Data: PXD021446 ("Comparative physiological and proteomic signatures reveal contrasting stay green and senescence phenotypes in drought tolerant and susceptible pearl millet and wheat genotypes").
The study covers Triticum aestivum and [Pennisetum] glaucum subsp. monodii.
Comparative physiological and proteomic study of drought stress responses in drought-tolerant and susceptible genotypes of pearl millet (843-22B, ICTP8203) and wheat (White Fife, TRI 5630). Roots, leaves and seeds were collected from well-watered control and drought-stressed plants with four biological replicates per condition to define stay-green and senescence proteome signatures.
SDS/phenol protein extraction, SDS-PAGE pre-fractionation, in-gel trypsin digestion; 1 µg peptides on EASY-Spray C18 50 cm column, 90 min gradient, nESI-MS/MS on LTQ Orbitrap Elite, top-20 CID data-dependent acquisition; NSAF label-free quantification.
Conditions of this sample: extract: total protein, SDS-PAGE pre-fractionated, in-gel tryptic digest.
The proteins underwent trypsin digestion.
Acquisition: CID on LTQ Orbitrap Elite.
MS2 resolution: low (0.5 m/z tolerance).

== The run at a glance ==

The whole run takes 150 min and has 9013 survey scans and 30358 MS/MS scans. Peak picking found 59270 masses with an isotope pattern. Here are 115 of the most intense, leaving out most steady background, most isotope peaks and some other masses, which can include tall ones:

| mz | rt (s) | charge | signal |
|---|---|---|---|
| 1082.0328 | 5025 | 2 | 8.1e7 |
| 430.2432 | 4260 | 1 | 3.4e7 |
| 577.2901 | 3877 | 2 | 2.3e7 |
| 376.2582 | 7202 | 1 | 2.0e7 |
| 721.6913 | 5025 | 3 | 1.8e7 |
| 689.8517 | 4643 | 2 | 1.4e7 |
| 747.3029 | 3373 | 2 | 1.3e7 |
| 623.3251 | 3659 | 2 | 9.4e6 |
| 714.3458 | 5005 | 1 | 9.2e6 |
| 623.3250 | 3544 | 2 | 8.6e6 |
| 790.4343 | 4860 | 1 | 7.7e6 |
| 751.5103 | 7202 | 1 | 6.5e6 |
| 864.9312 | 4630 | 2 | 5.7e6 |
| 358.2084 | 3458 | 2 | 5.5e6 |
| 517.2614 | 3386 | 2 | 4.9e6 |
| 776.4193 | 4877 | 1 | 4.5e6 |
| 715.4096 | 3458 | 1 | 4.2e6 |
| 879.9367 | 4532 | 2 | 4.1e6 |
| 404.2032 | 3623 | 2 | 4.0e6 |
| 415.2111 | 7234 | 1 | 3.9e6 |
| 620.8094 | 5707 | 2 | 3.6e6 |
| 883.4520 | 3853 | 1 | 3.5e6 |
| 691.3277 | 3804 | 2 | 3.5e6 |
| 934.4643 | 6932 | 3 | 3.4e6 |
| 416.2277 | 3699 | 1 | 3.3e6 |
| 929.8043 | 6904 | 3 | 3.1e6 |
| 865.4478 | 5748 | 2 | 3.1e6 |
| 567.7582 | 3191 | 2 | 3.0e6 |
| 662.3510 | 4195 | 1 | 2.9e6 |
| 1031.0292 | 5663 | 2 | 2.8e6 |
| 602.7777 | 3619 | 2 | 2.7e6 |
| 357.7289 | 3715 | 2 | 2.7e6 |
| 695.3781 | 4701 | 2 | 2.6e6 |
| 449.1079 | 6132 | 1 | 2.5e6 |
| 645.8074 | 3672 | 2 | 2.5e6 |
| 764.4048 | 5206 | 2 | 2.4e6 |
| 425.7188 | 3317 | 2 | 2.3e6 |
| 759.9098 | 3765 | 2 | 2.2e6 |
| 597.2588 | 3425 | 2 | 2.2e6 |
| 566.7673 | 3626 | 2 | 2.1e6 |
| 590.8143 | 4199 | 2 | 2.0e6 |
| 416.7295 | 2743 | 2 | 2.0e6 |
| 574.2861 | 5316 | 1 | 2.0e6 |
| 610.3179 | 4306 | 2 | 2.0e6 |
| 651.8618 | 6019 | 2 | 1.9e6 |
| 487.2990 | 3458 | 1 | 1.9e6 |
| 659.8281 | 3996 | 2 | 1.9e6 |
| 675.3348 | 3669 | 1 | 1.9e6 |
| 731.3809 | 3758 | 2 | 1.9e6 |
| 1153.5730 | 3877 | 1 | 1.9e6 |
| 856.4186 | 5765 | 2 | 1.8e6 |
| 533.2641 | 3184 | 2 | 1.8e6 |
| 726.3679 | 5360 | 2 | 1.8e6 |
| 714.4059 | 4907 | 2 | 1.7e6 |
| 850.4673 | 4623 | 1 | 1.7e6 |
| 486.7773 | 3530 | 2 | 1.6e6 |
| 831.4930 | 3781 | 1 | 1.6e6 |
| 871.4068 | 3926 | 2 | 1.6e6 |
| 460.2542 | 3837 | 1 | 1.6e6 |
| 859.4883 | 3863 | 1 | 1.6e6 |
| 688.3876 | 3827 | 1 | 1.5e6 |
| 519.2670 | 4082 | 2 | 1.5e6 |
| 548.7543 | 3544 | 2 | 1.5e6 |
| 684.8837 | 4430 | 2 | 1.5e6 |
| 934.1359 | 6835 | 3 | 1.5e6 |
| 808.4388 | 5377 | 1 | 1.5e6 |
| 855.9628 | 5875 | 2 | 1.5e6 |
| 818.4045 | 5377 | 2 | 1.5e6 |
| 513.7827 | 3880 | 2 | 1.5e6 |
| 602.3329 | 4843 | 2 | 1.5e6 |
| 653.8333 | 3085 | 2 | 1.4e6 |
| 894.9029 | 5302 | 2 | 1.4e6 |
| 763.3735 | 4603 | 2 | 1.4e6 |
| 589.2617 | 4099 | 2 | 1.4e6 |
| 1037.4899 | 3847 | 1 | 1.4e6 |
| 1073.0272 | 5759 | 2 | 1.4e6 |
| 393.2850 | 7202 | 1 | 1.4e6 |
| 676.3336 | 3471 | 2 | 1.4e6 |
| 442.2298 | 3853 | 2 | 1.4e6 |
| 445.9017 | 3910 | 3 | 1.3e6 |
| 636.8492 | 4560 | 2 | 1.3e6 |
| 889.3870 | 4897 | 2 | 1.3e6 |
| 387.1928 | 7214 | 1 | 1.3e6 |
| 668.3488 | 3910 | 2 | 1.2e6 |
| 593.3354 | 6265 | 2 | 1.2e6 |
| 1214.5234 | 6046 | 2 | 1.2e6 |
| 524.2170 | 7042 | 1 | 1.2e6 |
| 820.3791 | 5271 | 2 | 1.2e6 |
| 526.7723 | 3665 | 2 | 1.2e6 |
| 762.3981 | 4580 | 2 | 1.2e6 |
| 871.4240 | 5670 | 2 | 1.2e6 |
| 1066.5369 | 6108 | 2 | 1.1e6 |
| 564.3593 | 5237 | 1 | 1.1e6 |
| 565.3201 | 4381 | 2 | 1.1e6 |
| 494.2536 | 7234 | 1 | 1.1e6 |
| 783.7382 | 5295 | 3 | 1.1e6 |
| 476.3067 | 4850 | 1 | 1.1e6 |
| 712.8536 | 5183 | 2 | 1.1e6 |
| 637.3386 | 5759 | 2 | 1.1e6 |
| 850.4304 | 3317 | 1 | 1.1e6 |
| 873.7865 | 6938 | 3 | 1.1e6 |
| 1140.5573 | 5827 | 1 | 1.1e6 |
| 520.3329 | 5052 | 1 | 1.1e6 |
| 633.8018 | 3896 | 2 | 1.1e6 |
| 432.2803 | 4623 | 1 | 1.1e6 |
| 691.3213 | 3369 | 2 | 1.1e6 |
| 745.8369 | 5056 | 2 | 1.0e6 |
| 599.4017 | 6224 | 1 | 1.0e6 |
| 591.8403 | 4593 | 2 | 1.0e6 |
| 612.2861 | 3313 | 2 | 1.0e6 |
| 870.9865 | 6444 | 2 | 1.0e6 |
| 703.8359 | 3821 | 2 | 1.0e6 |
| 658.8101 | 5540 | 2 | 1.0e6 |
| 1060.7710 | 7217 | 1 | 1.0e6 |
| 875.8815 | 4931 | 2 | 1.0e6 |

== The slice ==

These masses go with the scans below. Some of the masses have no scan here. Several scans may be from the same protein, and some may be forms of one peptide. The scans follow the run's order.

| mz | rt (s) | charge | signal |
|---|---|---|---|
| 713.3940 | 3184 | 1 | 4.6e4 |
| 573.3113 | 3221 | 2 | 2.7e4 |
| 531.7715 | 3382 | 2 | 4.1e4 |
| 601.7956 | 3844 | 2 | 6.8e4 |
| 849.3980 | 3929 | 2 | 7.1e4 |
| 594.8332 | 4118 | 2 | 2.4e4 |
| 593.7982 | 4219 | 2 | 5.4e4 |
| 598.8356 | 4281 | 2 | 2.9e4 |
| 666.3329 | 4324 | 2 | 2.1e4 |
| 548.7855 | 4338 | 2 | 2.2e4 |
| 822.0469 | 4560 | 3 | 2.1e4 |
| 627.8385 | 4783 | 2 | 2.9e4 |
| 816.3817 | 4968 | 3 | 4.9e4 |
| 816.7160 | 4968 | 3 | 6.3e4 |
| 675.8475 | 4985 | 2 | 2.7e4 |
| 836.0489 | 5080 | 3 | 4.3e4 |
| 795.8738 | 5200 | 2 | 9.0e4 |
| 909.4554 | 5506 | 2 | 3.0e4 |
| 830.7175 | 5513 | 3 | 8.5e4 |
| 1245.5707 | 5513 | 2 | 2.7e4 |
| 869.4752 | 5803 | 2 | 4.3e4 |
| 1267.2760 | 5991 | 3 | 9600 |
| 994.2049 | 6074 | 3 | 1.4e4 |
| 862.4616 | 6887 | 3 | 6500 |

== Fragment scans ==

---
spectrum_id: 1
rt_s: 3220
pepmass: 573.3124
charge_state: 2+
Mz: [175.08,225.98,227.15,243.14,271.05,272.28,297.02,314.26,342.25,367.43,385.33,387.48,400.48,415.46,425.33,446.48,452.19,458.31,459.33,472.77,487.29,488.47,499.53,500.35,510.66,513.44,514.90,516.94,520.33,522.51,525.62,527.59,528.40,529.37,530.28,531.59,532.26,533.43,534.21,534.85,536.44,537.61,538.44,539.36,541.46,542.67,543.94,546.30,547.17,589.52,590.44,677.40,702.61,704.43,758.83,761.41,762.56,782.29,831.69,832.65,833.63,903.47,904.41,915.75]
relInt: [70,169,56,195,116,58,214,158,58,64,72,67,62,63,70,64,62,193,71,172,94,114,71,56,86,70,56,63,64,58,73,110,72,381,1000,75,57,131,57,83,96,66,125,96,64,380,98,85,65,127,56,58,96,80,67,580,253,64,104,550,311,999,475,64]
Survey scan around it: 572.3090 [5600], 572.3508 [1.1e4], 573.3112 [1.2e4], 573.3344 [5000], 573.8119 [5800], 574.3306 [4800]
Peak identities: 704.43 y6 | 761.41 y7 +G | 832.65 y8 +A | 903.47 y9 +A | 243.14 b2 +AK[Carbamyl] | 314.26 b3 +A | 342.25 y3-NH3 | 225.98 b2-NH3 | 297.02 b3-NH3 | 762.56 y7 M+1 | 833.63 y8 M+1 | 904.41 y9 M+1
First choice: AK[Carbamyl]AAGEESVLK, strong
Source protein: NAD-dependent epimerase/dehydratase domain-containing protein (CFC21_085301, A0A9R1L8A6, Triticum aestivum)

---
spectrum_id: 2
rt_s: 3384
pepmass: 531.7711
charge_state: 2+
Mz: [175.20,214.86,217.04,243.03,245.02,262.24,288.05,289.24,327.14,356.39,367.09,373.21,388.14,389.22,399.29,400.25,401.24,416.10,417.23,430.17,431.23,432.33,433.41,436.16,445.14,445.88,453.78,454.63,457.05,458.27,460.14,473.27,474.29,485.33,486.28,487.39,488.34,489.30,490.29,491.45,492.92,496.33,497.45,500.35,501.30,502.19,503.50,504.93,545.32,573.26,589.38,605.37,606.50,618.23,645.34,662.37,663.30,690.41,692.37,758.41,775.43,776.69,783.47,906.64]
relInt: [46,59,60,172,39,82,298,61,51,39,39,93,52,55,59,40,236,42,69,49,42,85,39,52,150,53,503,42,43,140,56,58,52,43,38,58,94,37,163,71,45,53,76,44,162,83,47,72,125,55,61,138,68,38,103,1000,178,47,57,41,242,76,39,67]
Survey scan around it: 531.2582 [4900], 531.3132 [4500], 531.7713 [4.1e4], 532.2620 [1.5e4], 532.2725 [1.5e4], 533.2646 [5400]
Peak identities: 175.20 y1 +R | 262.24 y2 +S | 490.29 y4 +GK[Carbamyl] | 605.37 y5 +D | 662.37 y6 +G | 775.43 y7 +I | 453.78 y8++ +M | 288.05 b3 +GVM | 401.24 b4 +I | 458.27 b5 +G | 573.26 b6 +D | 473.27 y4-NH3 | 645.34 y6-NH3 | 758.41 y7-NH3 | 783.47 b8-H2O | 373.21 a4 | 545.32 a6 | 491.45 y4 M+1 | 606.50 y5 M+1 | 663.30 y6 M+1
First choice: GVMIGDGK[Carbamyl]SR, strong
Source protein: Alcohol dehydrogenase 1 (LOC123096345, A9U8G4, Triticum aestivum)

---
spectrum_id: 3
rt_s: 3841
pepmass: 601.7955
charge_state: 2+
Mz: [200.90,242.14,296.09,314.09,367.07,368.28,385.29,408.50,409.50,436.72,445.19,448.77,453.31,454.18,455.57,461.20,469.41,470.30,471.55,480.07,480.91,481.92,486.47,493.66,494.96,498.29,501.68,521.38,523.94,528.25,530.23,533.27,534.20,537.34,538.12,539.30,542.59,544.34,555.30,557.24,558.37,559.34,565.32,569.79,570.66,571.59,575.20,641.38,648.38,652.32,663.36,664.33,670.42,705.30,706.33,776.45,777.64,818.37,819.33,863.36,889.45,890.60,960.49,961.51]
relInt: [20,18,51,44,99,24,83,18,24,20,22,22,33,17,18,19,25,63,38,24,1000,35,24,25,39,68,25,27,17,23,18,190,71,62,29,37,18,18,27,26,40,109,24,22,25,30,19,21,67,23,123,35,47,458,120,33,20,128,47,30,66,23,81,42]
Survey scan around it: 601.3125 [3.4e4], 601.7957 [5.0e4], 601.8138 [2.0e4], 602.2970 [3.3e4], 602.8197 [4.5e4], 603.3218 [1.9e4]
Peak identities: 533.27 y4 | 648.38 y5 +D | 705.30 y6 +G | 818.37 y7 +L | 889.45 y8 +A | 445.19 y8++ | 385.29 b4 | 498.29 b5 +L | 555.30 b6 +G | 670.42 b7 +D | 296.09 b3-H2O | 367.07 b4-H2O | 652.32 b7-H2O | 863.36 b9-H2O | 470.30 a5 | 534.20 y4 M+1 | 706.33 y6 M+1 | 819.33 y7 M+1 | 890.60 y8 M+1
First choice: EALALGDPNM[Oxidation]R, very strong
Source protein: glutamate--tRNA ligase (LOC123140811, A0A3B5Z3B8, Triticum aestivum)

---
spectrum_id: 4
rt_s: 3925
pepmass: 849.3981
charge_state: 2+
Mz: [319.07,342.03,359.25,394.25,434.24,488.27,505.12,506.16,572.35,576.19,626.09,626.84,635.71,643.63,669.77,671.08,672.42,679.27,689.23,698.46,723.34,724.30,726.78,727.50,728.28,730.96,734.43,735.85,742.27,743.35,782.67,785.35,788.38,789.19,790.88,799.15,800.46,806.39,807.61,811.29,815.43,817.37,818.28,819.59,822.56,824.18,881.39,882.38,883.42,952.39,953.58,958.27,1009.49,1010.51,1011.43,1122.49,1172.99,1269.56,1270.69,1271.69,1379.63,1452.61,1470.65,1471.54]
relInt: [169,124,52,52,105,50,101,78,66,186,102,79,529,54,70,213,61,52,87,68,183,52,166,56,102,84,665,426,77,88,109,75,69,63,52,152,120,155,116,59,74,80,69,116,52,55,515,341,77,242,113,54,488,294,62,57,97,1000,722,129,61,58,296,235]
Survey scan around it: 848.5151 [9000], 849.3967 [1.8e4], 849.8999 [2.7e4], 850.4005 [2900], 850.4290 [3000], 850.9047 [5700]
Peak identities: 319.07 y3 +GSR | 434.24 y4 +D | 505.12 y5 +A | 576.19 y6 +A | 723.34 y7 +F | 881.39 y9 +GT | 952.39 y10 +A | 1009.49 y11 +G | 1269.56 y13 +PY | 635.71 y13++ | 1470.65 y16 +GGS | 735.85 y16++ | 342.03 b4 | 689.23 b7 +SPY | 817.37 b9 +GA | 1122.49 b12 +GTF | 1379.63 b15 +AAD | 488.27 y5-NH3 | 806.39 y8-H2O | 669.77 y14-H2O++ | 1452.61 y16-H2O | 726.78 y16-H2O++ | 790.88 y17-H2O++ | 672.42 b7-NH3 | 728.28 b8-H2O | 724.30 y7 M+1 | 882.38 y9 M+1 | 953.58 y10 M+1 | 1010.51 y11 M+1 | 1270.69 y13 M+1 | 1471.54 y16 M+1
First choice: VQGGSPYGAGTFAADGSR, very strong
Source protein: NAD(P)H dehydrogenase (quinone) (CFC21_036531, A0A3B6ENX0, Triticum aestivum)

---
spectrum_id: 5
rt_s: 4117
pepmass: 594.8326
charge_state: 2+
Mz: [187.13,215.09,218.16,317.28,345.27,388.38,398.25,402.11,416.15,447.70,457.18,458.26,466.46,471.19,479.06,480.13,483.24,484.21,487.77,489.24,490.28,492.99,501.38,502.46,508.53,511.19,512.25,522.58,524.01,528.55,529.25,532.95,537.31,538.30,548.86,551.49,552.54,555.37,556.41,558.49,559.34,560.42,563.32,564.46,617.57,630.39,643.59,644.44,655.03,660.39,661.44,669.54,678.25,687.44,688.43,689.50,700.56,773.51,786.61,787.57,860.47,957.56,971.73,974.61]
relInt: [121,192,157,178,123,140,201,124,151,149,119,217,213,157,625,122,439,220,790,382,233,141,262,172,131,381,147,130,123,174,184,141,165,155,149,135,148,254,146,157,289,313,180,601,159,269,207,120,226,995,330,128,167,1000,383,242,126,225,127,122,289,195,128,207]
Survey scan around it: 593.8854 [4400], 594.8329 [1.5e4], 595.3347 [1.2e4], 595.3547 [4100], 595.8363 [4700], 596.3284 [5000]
Peak identities: 218.16 y2 +AK | 317.28 y3 +V | 388.38 y4 +A | 489.24 y5 +T | 660.39 y6 +K[Carbamyl] | 773.51 y7 +I | 860.47 y8 +S | 974.61 y9 +N | 487.77 y9++ | 537.31 y10++ +V | 215.09 b2 +DV | 416.15 b4 +NS | 529.25 b5 +I | 957.56 y9-NH3 | 511.19 b5-H2O | 187.13 a2 | 661.44 y6 M+1
First choice: DVNSIK[Carbamyl]TAVAK, strong
Source protein: NAD-dependent epimerase/dehydratase domain-containing protein (CFC21_085301, A0A9R1L8A6, Triticum aestivum)

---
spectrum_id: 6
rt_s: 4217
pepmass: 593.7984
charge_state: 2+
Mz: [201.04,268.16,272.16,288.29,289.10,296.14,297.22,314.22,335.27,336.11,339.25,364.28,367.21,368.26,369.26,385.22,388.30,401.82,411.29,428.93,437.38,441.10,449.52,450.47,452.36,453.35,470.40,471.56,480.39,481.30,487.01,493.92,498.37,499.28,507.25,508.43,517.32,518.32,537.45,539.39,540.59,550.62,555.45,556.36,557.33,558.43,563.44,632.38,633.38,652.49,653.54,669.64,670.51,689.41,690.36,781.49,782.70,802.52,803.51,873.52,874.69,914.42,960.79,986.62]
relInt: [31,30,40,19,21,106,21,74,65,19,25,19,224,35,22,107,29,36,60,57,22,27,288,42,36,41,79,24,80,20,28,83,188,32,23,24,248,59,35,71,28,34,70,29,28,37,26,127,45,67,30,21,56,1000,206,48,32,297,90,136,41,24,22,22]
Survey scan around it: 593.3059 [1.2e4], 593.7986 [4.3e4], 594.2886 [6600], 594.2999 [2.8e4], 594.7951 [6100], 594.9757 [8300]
Compared with scan 3, the neutral mass is about 15.99 Da lighter. Shared peaks include scan 3's b4, b5, b6 and b7. Shifted by that mass: scan 3's y4 to 517.32, y5 to 632.38, y6 to 689.41, y7 to 802.52, y8 to 873.52.
Peak identities: 517.32 y4 | 632.38 y5 +D | 689.41 y6 +G | 802.52 y7 +L | 401.82 y7++ | 873.52 y8 +A | 986.62 y9 +L | 493.92 y9++ | 314.22 b3 +EAL | 385.22 b4 +A | 498.37 b5 +L | 555.45 b6 +G | 670.51 b7 +D | 288.29 y2-H2O | 296.14 b3-H2O | 367.21 b4-H2O | 480.39 b5-H2O | 537.45 b6-H2O | 652.49 b7-H2O | 470.40 a5 | 368.26 b4-H2O M+1 | 481.30 b5-H2O M+1 | 518.32 y4 M+1 | 556.36 b6 M+1 | 633.38 y5 M+1 | 653.54 b7-H2O M+1 | 690.36 y6 M+1 | 803.51 y7 M+1 | 874.69 y8 M+1
First choice: EALALGDPNMR, very strong
Source protein: glutamate--tRNA ligase (LOC123140811, A0A3B5Z3B8, Triticum aestivum)

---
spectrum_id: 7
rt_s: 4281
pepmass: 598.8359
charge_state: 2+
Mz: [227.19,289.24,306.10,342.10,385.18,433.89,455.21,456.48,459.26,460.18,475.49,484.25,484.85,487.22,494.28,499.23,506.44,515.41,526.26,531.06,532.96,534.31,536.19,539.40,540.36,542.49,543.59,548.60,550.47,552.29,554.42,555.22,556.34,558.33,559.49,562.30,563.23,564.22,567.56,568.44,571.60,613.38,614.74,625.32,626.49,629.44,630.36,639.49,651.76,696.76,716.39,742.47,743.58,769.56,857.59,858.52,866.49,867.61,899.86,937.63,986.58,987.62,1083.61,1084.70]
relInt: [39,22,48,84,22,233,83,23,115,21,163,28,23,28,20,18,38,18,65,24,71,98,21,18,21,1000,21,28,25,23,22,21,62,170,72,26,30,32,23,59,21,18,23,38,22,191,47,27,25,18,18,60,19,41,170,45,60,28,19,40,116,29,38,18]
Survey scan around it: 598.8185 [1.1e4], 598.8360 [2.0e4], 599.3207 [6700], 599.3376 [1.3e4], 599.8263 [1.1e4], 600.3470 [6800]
Peak identities: 459.26 y4 | 558.33 y5 +V | 629.44 y6 +A | 742.47 y7 +L | 857.59 y8 +D | 986.58 y9 +E | 1083.61 y10 +P | 542.49 y10++ | 455.21 b4 | 568.44 b5 +L | 639.49 b6 +A | 460.18 y4 M+1 | 559.49 y5 M+1 | 630.36 y6 M+1 | 743.58 y7 M+1 | 858.52 y8 M+1 | 987.62 y9 M+1 | 1084.70 y10 M+1
First choice: IPEDLAVNVAR, very strong
Source protein: Reticulon-like protein (LOC123063761, A0A3B5Y5M4, Triticum aestivum)

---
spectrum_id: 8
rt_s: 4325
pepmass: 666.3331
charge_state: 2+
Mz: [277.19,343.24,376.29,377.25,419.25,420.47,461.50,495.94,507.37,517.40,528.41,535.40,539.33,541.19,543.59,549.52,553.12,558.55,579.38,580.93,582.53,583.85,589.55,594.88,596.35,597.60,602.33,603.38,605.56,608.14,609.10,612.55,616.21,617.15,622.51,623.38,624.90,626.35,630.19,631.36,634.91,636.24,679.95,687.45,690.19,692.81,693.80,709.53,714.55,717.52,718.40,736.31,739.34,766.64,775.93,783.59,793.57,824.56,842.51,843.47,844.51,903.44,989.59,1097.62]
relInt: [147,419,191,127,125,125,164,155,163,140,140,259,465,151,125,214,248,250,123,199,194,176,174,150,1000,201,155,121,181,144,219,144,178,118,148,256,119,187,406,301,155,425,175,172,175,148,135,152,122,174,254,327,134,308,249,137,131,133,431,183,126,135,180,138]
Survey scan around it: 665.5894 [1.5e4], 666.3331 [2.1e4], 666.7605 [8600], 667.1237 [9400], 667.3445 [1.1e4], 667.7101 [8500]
Peak identities: 343.24 y3 +PAR | 539.33 y5 +PV | 596.35 y6 +G | 709.53 y7 +L | 766.64 y8 +G | 1097.62 y11 +SDE | 549.52 y11++ | 736.31 b7 | 989.59 b10 +GPV | 579.38 y6-NH3 | 419.25 b4-H2O | 718.40 b7-H2O
First choice: SFSDEGLGPVPAR, very strong
Source protein: Subtilisin-like protease (CFC21_048003, A0A9R1K1P8, Triticum aestivum)

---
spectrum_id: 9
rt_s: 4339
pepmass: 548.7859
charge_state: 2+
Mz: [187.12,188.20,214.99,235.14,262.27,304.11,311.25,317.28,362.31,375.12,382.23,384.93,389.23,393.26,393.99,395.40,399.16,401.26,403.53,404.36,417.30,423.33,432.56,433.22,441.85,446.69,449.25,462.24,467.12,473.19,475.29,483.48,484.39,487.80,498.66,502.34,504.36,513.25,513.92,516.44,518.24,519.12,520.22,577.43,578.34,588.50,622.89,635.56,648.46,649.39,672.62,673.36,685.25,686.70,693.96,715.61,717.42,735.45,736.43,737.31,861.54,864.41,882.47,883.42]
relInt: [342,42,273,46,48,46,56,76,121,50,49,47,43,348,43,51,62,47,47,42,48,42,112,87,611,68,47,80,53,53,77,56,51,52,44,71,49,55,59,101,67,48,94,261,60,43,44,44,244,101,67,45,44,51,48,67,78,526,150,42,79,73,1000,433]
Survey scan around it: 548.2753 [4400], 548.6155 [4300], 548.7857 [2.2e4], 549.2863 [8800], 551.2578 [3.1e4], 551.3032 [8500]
Peak identities: 262.27 y2 +SR | 462.24 y4 +SI | 577.43 y5 +D | 648.46 y6 +A | 735.45 y7 +S | 882.47 y8 +F | 441.85 y8++ | 214.99 b2 +TL | 362.31 b3 +F | 449.25 b4 +S | 520.22 b5 +A | 717.42 y7-H2O | 864.41 y8-H2O | 502.34 b5-H2O | 187.12 a2 | 578.34 y5 M+1 | 649.39 y6 M+1 | 736.43 y7 M+1 | 883.42 y8 M+1
First choice: TLFSADSISR, very strong
Source protein: Alanine aminotransferase 2 (LOC123111103, A0A3B5YT90, Triticum aestivum)

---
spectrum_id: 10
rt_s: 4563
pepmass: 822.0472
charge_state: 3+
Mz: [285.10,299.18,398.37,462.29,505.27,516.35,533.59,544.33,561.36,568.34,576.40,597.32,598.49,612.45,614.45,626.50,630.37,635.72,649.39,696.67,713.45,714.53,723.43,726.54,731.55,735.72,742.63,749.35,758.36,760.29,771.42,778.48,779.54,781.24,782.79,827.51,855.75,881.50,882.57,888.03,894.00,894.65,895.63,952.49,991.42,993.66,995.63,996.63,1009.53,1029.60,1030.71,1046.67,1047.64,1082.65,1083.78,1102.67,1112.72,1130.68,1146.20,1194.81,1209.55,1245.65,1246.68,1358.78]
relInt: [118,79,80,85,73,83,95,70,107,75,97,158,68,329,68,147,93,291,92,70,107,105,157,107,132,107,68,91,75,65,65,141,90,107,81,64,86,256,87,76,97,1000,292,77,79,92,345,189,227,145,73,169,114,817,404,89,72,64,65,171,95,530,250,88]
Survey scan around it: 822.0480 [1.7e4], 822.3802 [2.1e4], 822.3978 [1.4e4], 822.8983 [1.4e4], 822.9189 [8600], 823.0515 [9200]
Peak identities: 576.40 y6 | 723.43 y7 +F | 881.50 y9 +GT | 952.49 y10 +A | 1009.53 y11 +G | 635.72 y13++ +PY | 993.66 b8 | 1194.81 b11 +GGS | 991.42 y11-H2O | 626.50 y13-H2O++ | 749.35 b6-NH3 | 882.57 y9 M+1
First choice: LFDM[Oxidation]DKVQGGSPYGAGTFAADGSR selected as M+1, strong
Source protein: NAD(P)H dehydrogenase (quinone) (CFC21_036531, A0A3B6ENX0, Triticum aestivum)

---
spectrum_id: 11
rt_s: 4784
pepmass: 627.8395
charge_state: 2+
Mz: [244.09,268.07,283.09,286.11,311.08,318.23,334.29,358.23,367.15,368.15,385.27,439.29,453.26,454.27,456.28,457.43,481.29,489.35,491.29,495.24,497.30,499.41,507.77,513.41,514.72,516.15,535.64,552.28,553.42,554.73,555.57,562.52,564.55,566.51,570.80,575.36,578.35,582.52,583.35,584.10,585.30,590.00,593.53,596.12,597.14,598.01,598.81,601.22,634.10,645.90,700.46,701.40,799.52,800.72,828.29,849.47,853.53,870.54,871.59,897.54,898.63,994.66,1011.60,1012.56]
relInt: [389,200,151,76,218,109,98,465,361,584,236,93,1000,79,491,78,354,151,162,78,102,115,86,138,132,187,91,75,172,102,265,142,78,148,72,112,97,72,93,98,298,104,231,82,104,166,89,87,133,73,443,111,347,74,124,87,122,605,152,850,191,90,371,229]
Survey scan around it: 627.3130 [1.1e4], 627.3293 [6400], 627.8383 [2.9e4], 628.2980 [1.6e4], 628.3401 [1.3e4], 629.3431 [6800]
Peak identities: 244.09 y2 +PK | 358.23 y3 +N | 585.30 y5 +NL | 700.46 y6 +D | 799.52 y7 +V | 870.54 y8 +A | 286.11 b3 +[Acetyl]-AAT | 385.27 b4 +V | 456.28 b5 +A | 897.54 b9 | 1011.60 b10 +N | 453.26 y4-H2O | 853.53 y8-NH3 | 457.43 b5 M+1 | 701.40 y6 M+1 | 871.59 y8 M+1 | 898.63 b9 M+1 | 1012.56 b10 M+1
First choice: [Acetyl]-AATVAVDNLNPK, very strong
Source protein: Alanine aminotransferase 2 (LOC123111103, A0A3B5YT90, Triticum aestivum)

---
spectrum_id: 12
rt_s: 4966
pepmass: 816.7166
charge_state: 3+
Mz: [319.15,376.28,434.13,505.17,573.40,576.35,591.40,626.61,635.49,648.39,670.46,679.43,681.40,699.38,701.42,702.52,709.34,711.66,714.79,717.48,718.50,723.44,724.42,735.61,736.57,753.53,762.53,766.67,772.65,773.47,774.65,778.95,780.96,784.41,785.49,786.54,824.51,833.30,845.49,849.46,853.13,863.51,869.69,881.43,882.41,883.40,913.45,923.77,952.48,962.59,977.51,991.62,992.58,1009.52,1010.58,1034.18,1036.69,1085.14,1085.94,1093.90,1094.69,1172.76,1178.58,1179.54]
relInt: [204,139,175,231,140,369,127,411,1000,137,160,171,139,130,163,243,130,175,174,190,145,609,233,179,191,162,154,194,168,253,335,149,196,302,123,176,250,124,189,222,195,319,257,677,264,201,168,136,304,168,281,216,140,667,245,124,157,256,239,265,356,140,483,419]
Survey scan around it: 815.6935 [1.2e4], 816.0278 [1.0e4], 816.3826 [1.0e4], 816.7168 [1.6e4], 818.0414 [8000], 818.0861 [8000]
Peak identities: 319.15 y3 +GSR | 434.13 y4 +D | 576.35 y6 +AA | 723.44 y7 +F | 824.51 y8 +T | 881.43 y9 +G | 952.48 y10 +A | 1009.52 y11 +G | 635.49 y13++ +PY | 913.45 y19++ | 1036.69 y21++ +MD | 376.28 b3 +LFD | 977.51 b8 | 1178.58 b11 +GGS | 505.17 y5 or y11++ | 849.46 b7 or y18++ | 1093.90 y22++ or b22++ | 724.42 y7 M+1 | 882.41 y9 M+1 | 1010.58 y11 M+1 | 1179.54 b11 M+1
First choice: LFDMDKVQGGSPYGAGTFAADGSR selected as M+1, very strong
Source protein: NAD(P)H dehydrogenase (quinone) (CFC21_036531, A0A3B6ENX0, Triticum aestivum)

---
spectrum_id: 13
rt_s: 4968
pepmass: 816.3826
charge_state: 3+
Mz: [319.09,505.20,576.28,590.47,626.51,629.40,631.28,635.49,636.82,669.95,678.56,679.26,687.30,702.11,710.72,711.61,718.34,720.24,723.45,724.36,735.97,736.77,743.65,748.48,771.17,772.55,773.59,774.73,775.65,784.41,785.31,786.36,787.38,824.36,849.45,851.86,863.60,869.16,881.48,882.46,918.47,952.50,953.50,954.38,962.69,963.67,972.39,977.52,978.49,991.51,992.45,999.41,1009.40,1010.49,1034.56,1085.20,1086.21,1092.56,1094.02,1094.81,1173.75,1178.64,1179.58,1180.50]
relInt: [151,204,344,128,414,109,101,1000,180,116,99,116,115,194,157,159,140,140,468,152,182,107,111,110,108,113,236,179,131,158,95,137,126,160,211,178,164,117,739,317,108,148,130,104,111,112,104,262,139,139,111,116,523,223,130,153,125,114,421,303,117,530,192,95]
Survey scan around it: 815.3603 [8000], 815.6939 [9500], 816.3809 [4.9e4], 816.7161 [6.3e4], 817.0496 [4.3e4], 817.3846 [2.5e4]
Relative to scan 4, the neutral mass is about 749.34 Da heavier. Shared peaks include scan 4's y5, y6, y7, y9, y10, y11, y13++ and y16++.
Peak identities: 319.09 y3 +GSR | 505.20 y5 +AD | 576.28 y6 +A | 723.45 y7 +F | 824.36 y8 +T | 881.48 y9 +G | 952.50 y10 +A | 1009.40 y11 +G | 635.49 y13++ +PY | 735.97 y16++ +GGS | 977.52 b8 | 1034.56 b9 +G | 1178.64 b11 +GS | 720.24 b13++ +PY | 748.48 b14++ +G | 991.51 y11-H2O | 626.51 y13-H2O++ | 849.45 b7 or y18++ | 724.36 y7 M+1 | 882.46 y9 M+1 | 978.49 b8 M+1 | 992.45 y11-H2O M+1 | 1010.49 y11 M+1 | 1179.58 b11 M+1
First choice: LFDMDKVQGGSPYGAGTFAADGSR, very strong
Source protein: NAD(P)H dehydrogenase (quinone) (CFC21_036531, A0A3B6ENX0, Triticum aestivum)

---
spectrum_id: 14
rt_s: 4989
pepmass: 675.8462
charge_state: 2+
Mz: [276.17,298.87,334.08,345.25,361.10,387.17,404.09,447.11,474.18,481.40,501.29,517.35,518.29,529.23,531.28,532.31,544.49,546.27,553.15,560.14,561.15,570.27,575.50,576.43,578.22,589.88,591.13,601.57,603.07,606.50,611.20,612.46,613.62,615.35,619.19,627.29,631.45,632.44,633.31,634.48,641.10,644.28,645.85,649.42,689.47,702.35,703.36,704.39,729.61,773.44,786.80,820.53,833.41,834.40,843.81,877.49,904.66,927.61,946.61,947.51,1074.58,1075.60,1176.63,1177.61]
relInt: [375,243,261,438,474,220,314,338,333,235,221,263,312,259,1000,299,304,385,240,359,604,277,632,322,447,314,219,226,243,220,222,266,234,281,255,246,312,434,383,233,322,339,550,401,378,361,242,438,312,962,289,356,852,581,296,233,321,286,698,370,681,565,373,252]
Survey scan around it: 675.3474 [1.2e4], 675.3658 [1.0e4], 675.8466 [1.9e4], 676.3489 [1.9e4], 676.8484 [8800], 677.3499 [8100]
Peak identities: 345.25 y3 +GIR | 474.18 y4 +E | 531.28 y5 +G | 702.35 y6 +K[Carbamyl] | 773.44 y7 +A | 387.17 y7++ | 904.66 y8 +M | 334.08 b3 +AFD | 447.11 b4 +L | 578.22 b5 +M | 649.42 b6 +A | 820.53 b7 +K[Carbamyl] | 877.49 b8 +G | 1176.63 b11 +EGI | 532.31 y5 M+1 | 1177.61 b11 M+1
First choice: AFDLMAK[Carbamyl]GEGIR, strong
Source protein: Alcohol dehydrogenase 1 (LOC123096345, A9U8G4, Triticum aestivum)

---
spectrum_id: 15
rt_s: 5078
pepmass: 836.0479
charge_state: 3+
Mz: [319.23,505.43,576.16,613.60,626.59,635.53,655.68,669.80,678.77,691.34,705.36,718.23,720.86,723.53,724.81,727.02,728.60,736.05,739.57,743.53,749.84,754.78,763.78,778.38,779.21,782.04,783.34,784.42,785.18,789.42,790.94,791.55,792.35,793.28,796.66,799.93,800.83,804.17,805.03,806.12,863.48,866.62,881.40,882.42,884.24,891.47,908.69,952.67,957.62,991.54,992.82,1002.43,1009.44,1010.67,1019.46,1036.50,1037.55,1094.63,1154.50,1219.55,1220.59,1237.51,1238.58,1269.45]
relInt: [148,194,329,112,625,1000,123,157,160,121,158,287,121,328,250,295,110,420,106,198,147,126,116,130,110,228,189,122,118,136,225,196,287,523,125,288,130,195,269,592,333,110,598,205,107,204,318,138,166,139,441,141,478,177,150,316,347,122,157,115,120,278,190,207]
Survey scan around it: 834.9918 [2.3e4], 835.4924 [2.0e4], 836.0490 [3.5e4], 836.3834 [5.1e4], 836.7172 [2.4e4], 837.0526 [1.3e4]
Relative to scan 13, this peptide measures about 59.00 Da heavier. Recurring here: that scan's y3, y6, y7, y9, y11, y13++ and y16++. Moved by the same mass: scan 13's b8 to 1036.50, b11 to 1237.51.
Peak identities: 319.23 y3 +GSR | 576.16 y6 +AAD | 723.53 y7 +F | 881.40 y9 +GT | 1009.44 y11 +GA | 1269.45 y13 +PY | 635.53 y13++ | 678.77 y14++ +S | 736.05 y16++ +GG | 799.93 y17++ +Q | 992.82 y20++ +DK[Carbamyl]V | 1036.50 b8 | 1237.51 b11 +GGS | 1094.63 b21++ | 991.54 y11-H2O | 891.47 b7-NH3 | 1019.46 b8-NH3 | 1219.55 b11-H2O | 1220.59 b11-NH3 | 505.43 y11++ or y5 | 882.42 y9 M+1 | 1238.58 b11 M+1
First choice: LFDM[Oxidation]DK[Carbamyl]VQGGSPYGAGTFAADGSR, strong
Source protein: NAD(P)H dehydrogenase (quinone) (CFC21_036531, A0A3B6ENX0, Triticum aestivum)

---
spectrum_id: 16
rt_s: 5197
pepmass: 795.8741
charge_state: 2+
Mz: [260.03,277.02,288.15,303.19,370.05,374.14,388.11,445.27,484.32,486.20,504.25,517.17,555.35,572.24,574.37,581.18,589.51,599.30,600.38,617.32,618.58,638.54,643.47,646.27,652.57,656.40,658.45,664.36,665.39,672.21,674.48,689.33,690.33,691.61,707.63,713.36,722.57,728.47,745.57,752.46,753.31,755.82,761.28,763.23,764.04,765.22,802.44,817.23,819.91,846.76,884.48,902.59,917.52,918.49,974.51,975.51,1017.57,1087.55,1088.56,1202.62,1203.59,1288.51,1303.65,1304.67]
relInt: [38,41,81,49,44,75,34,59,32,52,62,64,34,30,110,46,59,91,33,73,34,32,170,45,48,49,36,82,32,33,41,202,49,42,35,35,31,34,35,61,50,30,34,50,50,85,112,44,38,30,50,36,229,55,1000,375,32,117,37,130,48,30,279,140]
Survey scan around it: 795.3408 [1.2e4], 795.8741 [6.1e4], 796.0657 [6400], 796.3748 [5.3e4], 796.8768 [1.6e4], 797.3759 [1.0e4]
Peak identities: 303.19 y3 +AGR | 374.14 y4 +A | 445.27 y5 +A | 574.37 y6 +E | 689.33 y7 +D | 802.44 y8 +L | 917.52 y9 +D | 974.51 y10 +G | 1087.55 y11 +I | 1202.62 y12 +D | 1303.65 y13 +T | 288.15 b2 +TW | 504.25 b4 +TD | 617.32 b5 +I | 674.48 b6 +G | 902.59 b8 +DL | 1017.57 b9 +D | 1288.51 b12 +EAA | 643.47 y13-H2O++ | 486.20 b4-H2O | 599.30 b5-H2O | 656.40 b6-H2O | 884.48 b8-H2O | 646.27 a6 | 600.38 b5-H2O M+1 | 690.33 y7 M+1 | 918.49 y9 M+1 | 975.51 y10 M+1 | 1088.56 y11 M+1 | 1203.59 y12 M+1 | 1304.67 y13 M+1
First choice: TWTDIGDLDEAAAGR, very strong
Source protein: aspartate--tRNA ligase (LOC123111474, A0A3B6LK94, Triticum aestivum)

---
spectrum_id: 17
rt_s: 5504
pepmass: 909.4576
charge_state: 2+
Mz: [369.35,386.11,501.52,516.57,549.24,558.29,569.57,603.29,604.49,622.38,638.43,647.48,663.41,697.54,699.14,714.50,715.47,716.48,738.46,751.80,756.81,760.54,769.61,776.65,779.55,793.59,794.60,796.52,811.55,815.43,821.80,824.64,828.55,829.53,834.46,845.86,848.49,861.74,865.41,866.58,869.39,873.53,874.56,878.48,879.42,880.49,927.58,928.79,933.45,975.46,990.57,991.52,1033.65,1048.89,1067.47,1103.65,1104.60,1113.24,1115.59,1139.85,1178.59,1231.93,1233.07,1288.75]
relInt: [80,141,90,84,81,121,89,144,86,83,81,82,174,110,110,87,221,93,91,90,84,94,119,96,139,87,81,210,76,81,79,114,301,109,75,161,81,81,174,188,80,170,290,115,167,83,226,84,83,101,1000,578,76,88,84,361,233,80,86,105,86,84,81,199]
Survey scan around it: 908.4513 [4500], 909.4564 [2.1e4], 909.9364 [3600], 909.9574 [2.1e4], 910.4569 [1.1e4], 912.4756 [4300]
Peak identities: 549.24 y4 | 663.41 y5 +N | 990.57 y8 +VPM | 1103.65 y9 +I | 1288.75 y11 +GQ | 715.47 b7 | 828.55 b8 +I | 927.58 b9 +V | 873.53 y7-H2O | 811.55 b8-NH3 | 716.48 b7 M+1 | 829.53 b8 M+1 | 991.52 y8 M+1 | 1104.60 y9 M+1
First choice: LMGDLGQIVPMNYNPR, very strong
Source protein: NAD-dependent epimerase/dehydratase domain-containing protein (CFC21_085301, A0A9R1L8A6, Triticum aestivum)

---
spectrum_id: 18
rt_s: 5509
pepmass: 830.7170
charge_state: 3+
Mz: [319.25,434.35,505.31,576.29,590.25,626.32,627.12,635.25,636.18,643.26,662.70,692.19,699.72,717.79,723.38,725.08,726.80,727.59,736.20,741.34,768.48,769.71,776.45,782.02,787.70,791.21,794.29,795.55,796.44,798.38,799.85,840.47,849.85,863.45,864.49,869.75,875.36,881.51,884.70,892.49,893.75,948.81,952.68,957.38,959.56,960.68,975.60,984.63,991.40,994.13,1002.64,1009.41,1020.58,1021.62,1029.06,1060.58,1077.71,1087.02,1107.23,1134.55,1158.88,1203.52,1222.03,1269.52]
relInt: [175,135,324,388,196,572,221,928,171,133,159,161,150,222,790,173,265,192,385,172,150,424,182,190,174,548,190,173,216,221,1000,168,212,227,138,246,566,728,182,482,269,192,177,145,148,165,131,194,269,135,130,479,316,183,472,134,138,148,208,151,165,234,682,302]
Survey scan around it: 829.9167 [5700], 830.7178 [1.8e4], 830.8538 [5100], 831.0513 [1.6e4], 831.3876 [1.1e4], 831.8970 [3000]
Relative to scan 15, the neutral mass is about 15.99 Da lighter. Shared peaks include that scan's y6, y7, y9, y11, y13, y13++, y16++ and y17++. Moved by the same mass: scan 15's b8 to 1020.58.
Peak identities: 319.25 y3 +GSR | 434.35 y4 +D | 505.31 y5 +A | 576.29 y6 +A | 723.38 y7 +F | 881.51 y9 +GT | 1009.41 y11 +GA | 1269.52 y13 +PY | 635.25 y13++ | 736.20 y16++ +GGS | 799.85 y17++ +Q | 892.49 b7 | 1020.58 b8 +Q | 1134.55 b10 +GG | 741.34 b13++ +SPY | 769.71 b14++ +G | 884.70 b17++ +AGT | 1029.06 b20++ +FAA | 1158.88 b23++ +DGS | 863.45 y9-H2O | 1060.58 b9-NH3 | 1203.52 b11-H2O | 796.44 b15-H2O++ | 984.63 b19-H2O++ | 1077.71 b21-H2O++ or b9 | 1021.62 b8 M+1
First choice: LFDMDK[Carbamyl]VQGGSPYGAGTFAADGSR, strong
Source protein: NAD(P)H dehydrogenase (quinone) (CFC21_036531, A0A3B6ENX0, Triticum aestivum)

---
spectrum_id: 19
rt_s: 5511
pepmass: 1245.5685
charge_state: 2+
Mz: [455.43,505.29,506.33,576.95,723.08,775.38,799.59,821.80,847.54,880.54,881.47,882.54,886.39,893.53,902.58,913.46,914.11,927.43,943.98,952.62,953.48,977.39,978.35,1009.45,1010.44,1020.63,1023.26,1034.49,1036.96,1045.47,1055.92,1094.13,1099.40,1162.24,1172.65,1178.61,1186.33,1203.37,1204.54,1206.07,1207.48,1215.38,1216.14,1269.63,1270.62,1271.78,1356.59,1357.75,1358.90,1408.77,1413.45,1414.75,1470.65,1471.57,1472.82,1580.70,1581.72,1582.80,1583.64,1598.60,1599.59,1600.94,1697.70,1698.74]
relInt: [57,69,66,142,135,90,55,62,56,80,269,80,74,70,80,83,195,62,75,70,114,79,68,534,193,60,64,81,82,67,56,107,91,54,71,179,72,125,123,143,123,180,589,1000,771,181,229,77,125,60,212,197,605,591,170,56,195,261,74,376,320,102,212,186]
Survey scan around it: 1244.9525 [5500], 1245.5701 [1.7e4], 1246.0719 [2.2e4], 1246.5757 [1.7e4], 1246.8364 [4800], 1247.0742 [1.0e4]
Peak identities: none
First choice: no reliable match

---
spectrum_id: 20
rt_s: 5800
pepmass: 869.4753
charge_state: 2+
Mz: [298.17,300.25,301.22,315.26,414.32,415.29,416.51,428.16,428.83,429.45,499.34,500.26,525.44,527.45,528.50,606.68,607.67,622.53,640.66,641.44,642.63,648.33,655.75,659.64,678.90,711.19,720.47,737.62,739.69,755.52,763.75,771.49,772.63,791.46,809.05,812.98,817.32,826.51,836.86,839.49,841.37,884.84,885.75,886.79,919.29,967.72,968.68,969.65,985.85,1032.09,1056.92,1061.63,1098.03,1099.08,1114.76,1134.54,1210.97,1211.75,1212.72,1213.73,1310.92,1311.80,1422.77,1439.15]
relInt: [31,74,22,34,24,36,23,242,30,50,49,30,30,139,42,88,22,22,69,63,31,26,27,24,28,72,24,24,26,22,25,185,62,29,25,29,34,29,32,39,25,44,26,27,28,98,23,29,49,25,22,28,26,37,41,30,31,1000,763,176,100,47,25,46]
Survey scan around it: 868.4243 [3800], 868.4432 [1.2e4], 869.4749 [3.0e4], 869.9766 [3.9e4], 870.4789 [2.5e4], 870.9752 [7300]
Peak identities: 771.49 y7 | 985.85 y9 +TL | 1114.76 y10 +E | 1211.75 y11 +P | 1310.92 y12 +V | 428.16 b3 +IWQ | 527.45 b4 +V | 967.72 b8 | 606.68 y11++ or b5-H2O | 772.63 y7 M+1 | 1212.72 y11 M+1 | 1311.80 y12 M+1
First choice: IWQVPETLPEEVLGK, very strong
Source protein: NAD(P)H dehydrogenase (quinone) (CFC21_036531, A0A3B6ENX0, Triticum aestivum)

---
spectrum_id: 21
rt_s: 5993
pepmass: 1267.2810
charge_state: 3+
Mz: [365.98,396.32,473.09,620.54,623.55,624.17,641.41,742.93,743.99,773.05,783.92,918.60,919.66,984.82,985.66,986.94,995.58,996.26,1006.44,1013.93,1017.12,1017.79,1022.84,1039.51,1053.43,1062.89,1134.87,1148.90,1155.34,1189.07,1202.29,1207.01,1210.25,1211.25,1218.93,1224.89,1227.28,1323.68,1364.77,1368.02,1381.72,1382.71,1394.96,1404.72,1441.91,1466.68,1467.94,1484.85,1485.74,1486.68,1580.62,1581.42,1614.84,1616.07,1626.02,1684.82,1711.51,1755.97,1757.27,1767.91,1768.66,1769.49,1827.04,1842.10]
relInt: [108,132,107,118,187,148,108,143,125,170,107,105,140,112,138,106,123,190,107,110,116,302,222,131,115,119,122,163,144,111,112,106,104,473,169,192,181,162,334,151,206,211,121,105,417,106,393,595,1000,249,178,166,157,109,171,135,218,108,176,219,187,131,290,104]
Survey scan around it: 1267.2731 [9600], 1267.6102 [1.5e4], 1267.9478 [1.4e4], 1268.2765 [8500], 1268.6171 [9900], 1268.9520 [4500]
Peak identities: none
First choice: no reliable match

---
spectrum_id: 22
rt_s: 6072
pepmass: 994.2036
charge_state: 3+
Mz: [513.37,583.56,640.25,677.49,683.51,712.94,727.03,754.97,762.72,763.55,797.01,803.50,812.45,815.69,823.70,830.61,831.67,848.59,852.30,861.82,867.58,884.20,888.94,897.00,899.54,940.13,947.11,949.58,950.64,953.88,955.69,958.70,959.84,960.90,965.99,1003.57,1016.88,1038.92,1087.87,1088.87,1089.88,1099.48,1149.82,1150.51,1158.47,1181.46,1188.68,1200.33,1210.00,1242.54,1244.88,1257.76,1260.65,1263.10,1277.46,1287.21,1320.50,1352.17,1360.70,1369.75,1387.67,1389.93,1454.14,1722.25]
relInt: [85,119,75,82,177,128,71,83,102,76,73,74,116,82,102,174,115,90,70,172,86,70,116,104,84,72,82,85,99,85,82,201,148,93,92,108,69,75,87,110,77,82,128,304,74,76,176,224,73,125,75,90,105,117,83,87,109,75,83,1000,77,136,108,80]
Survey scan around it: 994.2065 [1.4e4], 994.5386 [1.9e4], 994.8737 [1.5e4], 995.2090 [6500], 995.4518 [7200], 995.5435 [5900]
Peak identities: none
First choice: no peptide assigned

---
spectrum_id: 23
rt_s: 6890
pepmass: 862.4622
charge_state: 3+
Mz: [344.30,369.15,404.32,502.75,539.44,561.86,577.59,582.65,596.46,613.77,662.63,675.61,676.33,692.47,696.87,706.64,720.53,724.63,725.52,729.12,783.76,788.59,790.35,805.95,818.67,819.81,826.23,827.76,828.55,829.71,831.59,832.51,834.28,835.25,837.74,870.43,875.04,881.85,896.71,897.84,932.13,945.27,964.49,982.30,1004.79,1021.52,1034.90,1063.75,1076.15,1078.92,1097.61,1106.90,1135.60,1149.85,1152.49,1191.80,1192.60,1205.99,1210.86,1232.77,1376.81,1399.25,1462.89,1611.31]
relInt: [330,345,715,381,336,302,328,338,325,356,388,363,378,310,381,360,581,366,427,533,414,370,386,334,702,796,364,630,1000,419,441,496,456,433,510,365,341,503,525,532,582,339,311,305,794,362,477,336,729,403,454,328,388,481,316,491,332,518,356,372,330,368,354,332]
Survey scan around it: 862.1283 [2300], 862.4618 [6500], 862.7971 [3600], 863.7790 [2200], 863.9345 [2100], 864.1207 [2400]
Peak identities: 818.67 y15++ | 1191.80 b11 | 1462.89 b14 +AEA | 1004.79 b19++ | 1106.90 b21++ +GF | 1205.99 b23++ +PT | 724.63 y6 or b7 | 1192.60 b11 M+1
First choice: LDAPIITPQELAEADGILFGFPTR selected as M+1, weak
Source protein: NAD(P)H dehydrogenase (quinone) (CFC21_036531, A0A3B6ENX0, Triticum aestivum), if the peptide is right

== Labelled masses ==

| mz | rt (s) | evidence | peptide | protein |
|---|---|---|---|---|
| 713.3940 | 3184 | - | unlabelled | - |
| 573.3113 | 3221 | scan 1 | AK[Carbamyl]AAGEESVLK | NAD-dependent epimerase/dehydratase domain-containing protein (A0A9R1L8A6) |
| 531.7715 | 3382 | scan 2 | GVMIGDGK[Carbamyl]SR | Alcohol dehydrogenase 1 (A9U8G4) |
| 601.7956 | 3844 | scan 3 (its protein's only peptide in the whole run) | EALALGDPNM[Oxidation]R | glutamate--tRNA ligase (A0A3B5Z3B8) (rests on one peptide) |
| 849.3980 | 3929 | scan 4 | VQGGSPYGAGTFAADGSR | NAD(P)H dehydrogenase (quinone) (A0A3B6ENX0) |
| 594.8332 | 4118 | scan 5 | DVNSIK[Carbamyl]TAVAK | NAD-dependent epimerase/dehydratase domain-containing protein (A0A9R1L8A6) |
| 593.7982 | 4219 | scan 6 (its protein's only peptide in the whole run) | EALALGDPNMR | glutamate--tRNA ligase (A0A3B5Z3B8) (rests on one peptide) |
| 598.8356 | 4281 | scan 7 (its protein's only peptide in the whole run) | IPEDLAVNVAR | Reticulon-like protein (A0A3B5Y5M4) (rests on one peptide) |
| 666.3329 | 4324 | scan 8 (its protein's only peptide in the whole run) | SFSDEGLGPVPAR | Subtilisin-like protease (A0A9R1K1P8) (rests on one peptide) |
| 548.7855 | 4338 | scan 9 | TLFSADSISR | Alanine aminotransferase 2 (A0A3B5YT90) |
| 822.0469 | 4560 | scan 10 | LFDM[Oxidation]DKVQGGSPYGAGTFAADGSR selected as M+1 | NAD(P)H dehydrogenase (quinone) (A0A3B6ENX0) |
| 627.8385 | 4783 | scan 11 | [Acetyl]-AATVAVDNLNPK | Alanine aminotransferase 2 (A0A3B5YT90) |
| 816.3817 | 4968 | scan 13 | LFDMDKVQGGSPYGAGTFAADGSR | NAD(P)H dehydrogenase (quinone) (A0A3B6ENX0) |
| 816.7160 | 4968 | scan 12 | LFDMDKVQGGSPYGAGTFAADGSR selected as M+1 | NAD(P)H dehydrogenase (quinone) (A0A3B6ENX0) |
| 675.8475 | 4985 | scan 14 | AFDLMAK[Carbamyl]GEGIR | Alcohol dehydrogenase 1 (A9U8G4) |
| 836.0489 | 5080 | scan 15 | LFDM[Oxidation]DK[Carbamyl]VQGGSPYGAGTFAADGSR | NAD(P)H dehydrogenase (quinone) (A0A3B6ENX0) |
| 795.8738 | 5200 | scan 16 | TWTDIGDLDEAAAGR | aspartate--tRNA ligase (A0A3B6LK94) |
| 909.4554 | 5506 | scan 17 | LMGDLGQIVPMNYNPR | NAD-dependent epimerase/dehydratase domain-containing protein (A0A9R1L8A6) |
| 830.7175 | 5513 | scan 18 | LFDMDK[Carbamyl]VQGGSPYGAGTFAADGSR | NAD(P)H dehydrogenase (quinone) (A0A3B6ENX0) |
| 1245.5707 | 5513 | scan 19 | unlabelled | - |
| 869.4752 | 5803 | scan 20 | IWQVPETLPEEVLGK | NAD(P)H dehydrogenase (quinone) (A0A3B6ENX0) |
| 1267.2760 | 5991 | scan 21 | unlabelled | - |
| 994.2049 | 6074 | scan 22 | unlabelled | - |
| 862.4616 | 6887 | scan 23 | LDAPIITPQELAEADGILFGFPTR selected as M+1 (only a guess) | NAD(P)H dehydrogenase (quinone) (A0A3B6ENX0), if the peptide is right |

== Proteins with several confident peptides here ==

- Scans 1, 5 and 17: 3 peptides of NAD-dependent epimerase/dehydratase domain-containing protein (CFC21_085301, A0A9R1L8A6, Triticum aestivum). These scans cover residues 120-146 and 208-218 of its 414 residues.
- Scans 2 and 14: 2 peptides of Alcohol dehydrogenase 1 (LOC123096345, A9U8G4, Triticum aestivum). These scans cover residues 123-132 and 361-372 of its 379 residues.
- Scans 4, 10, 12, 13, 15, 18 and 20: 3 peptides of NAD(P)H dehydrogenase (quinone) (CFC21_036531, A0A3B6ENX0, Triticum aestivum). These scans cover residues 37-51 and 152-175 of its 203 residues. Scan 23 may belong here too.
- Scans 9 and 11: 2 peptides of Alanine aminotransferase 2 (LOC123111103, A0A3B5YT90, Triticum aestivum). These scans cover residues 2-13 and 87-96 of its 482 residues.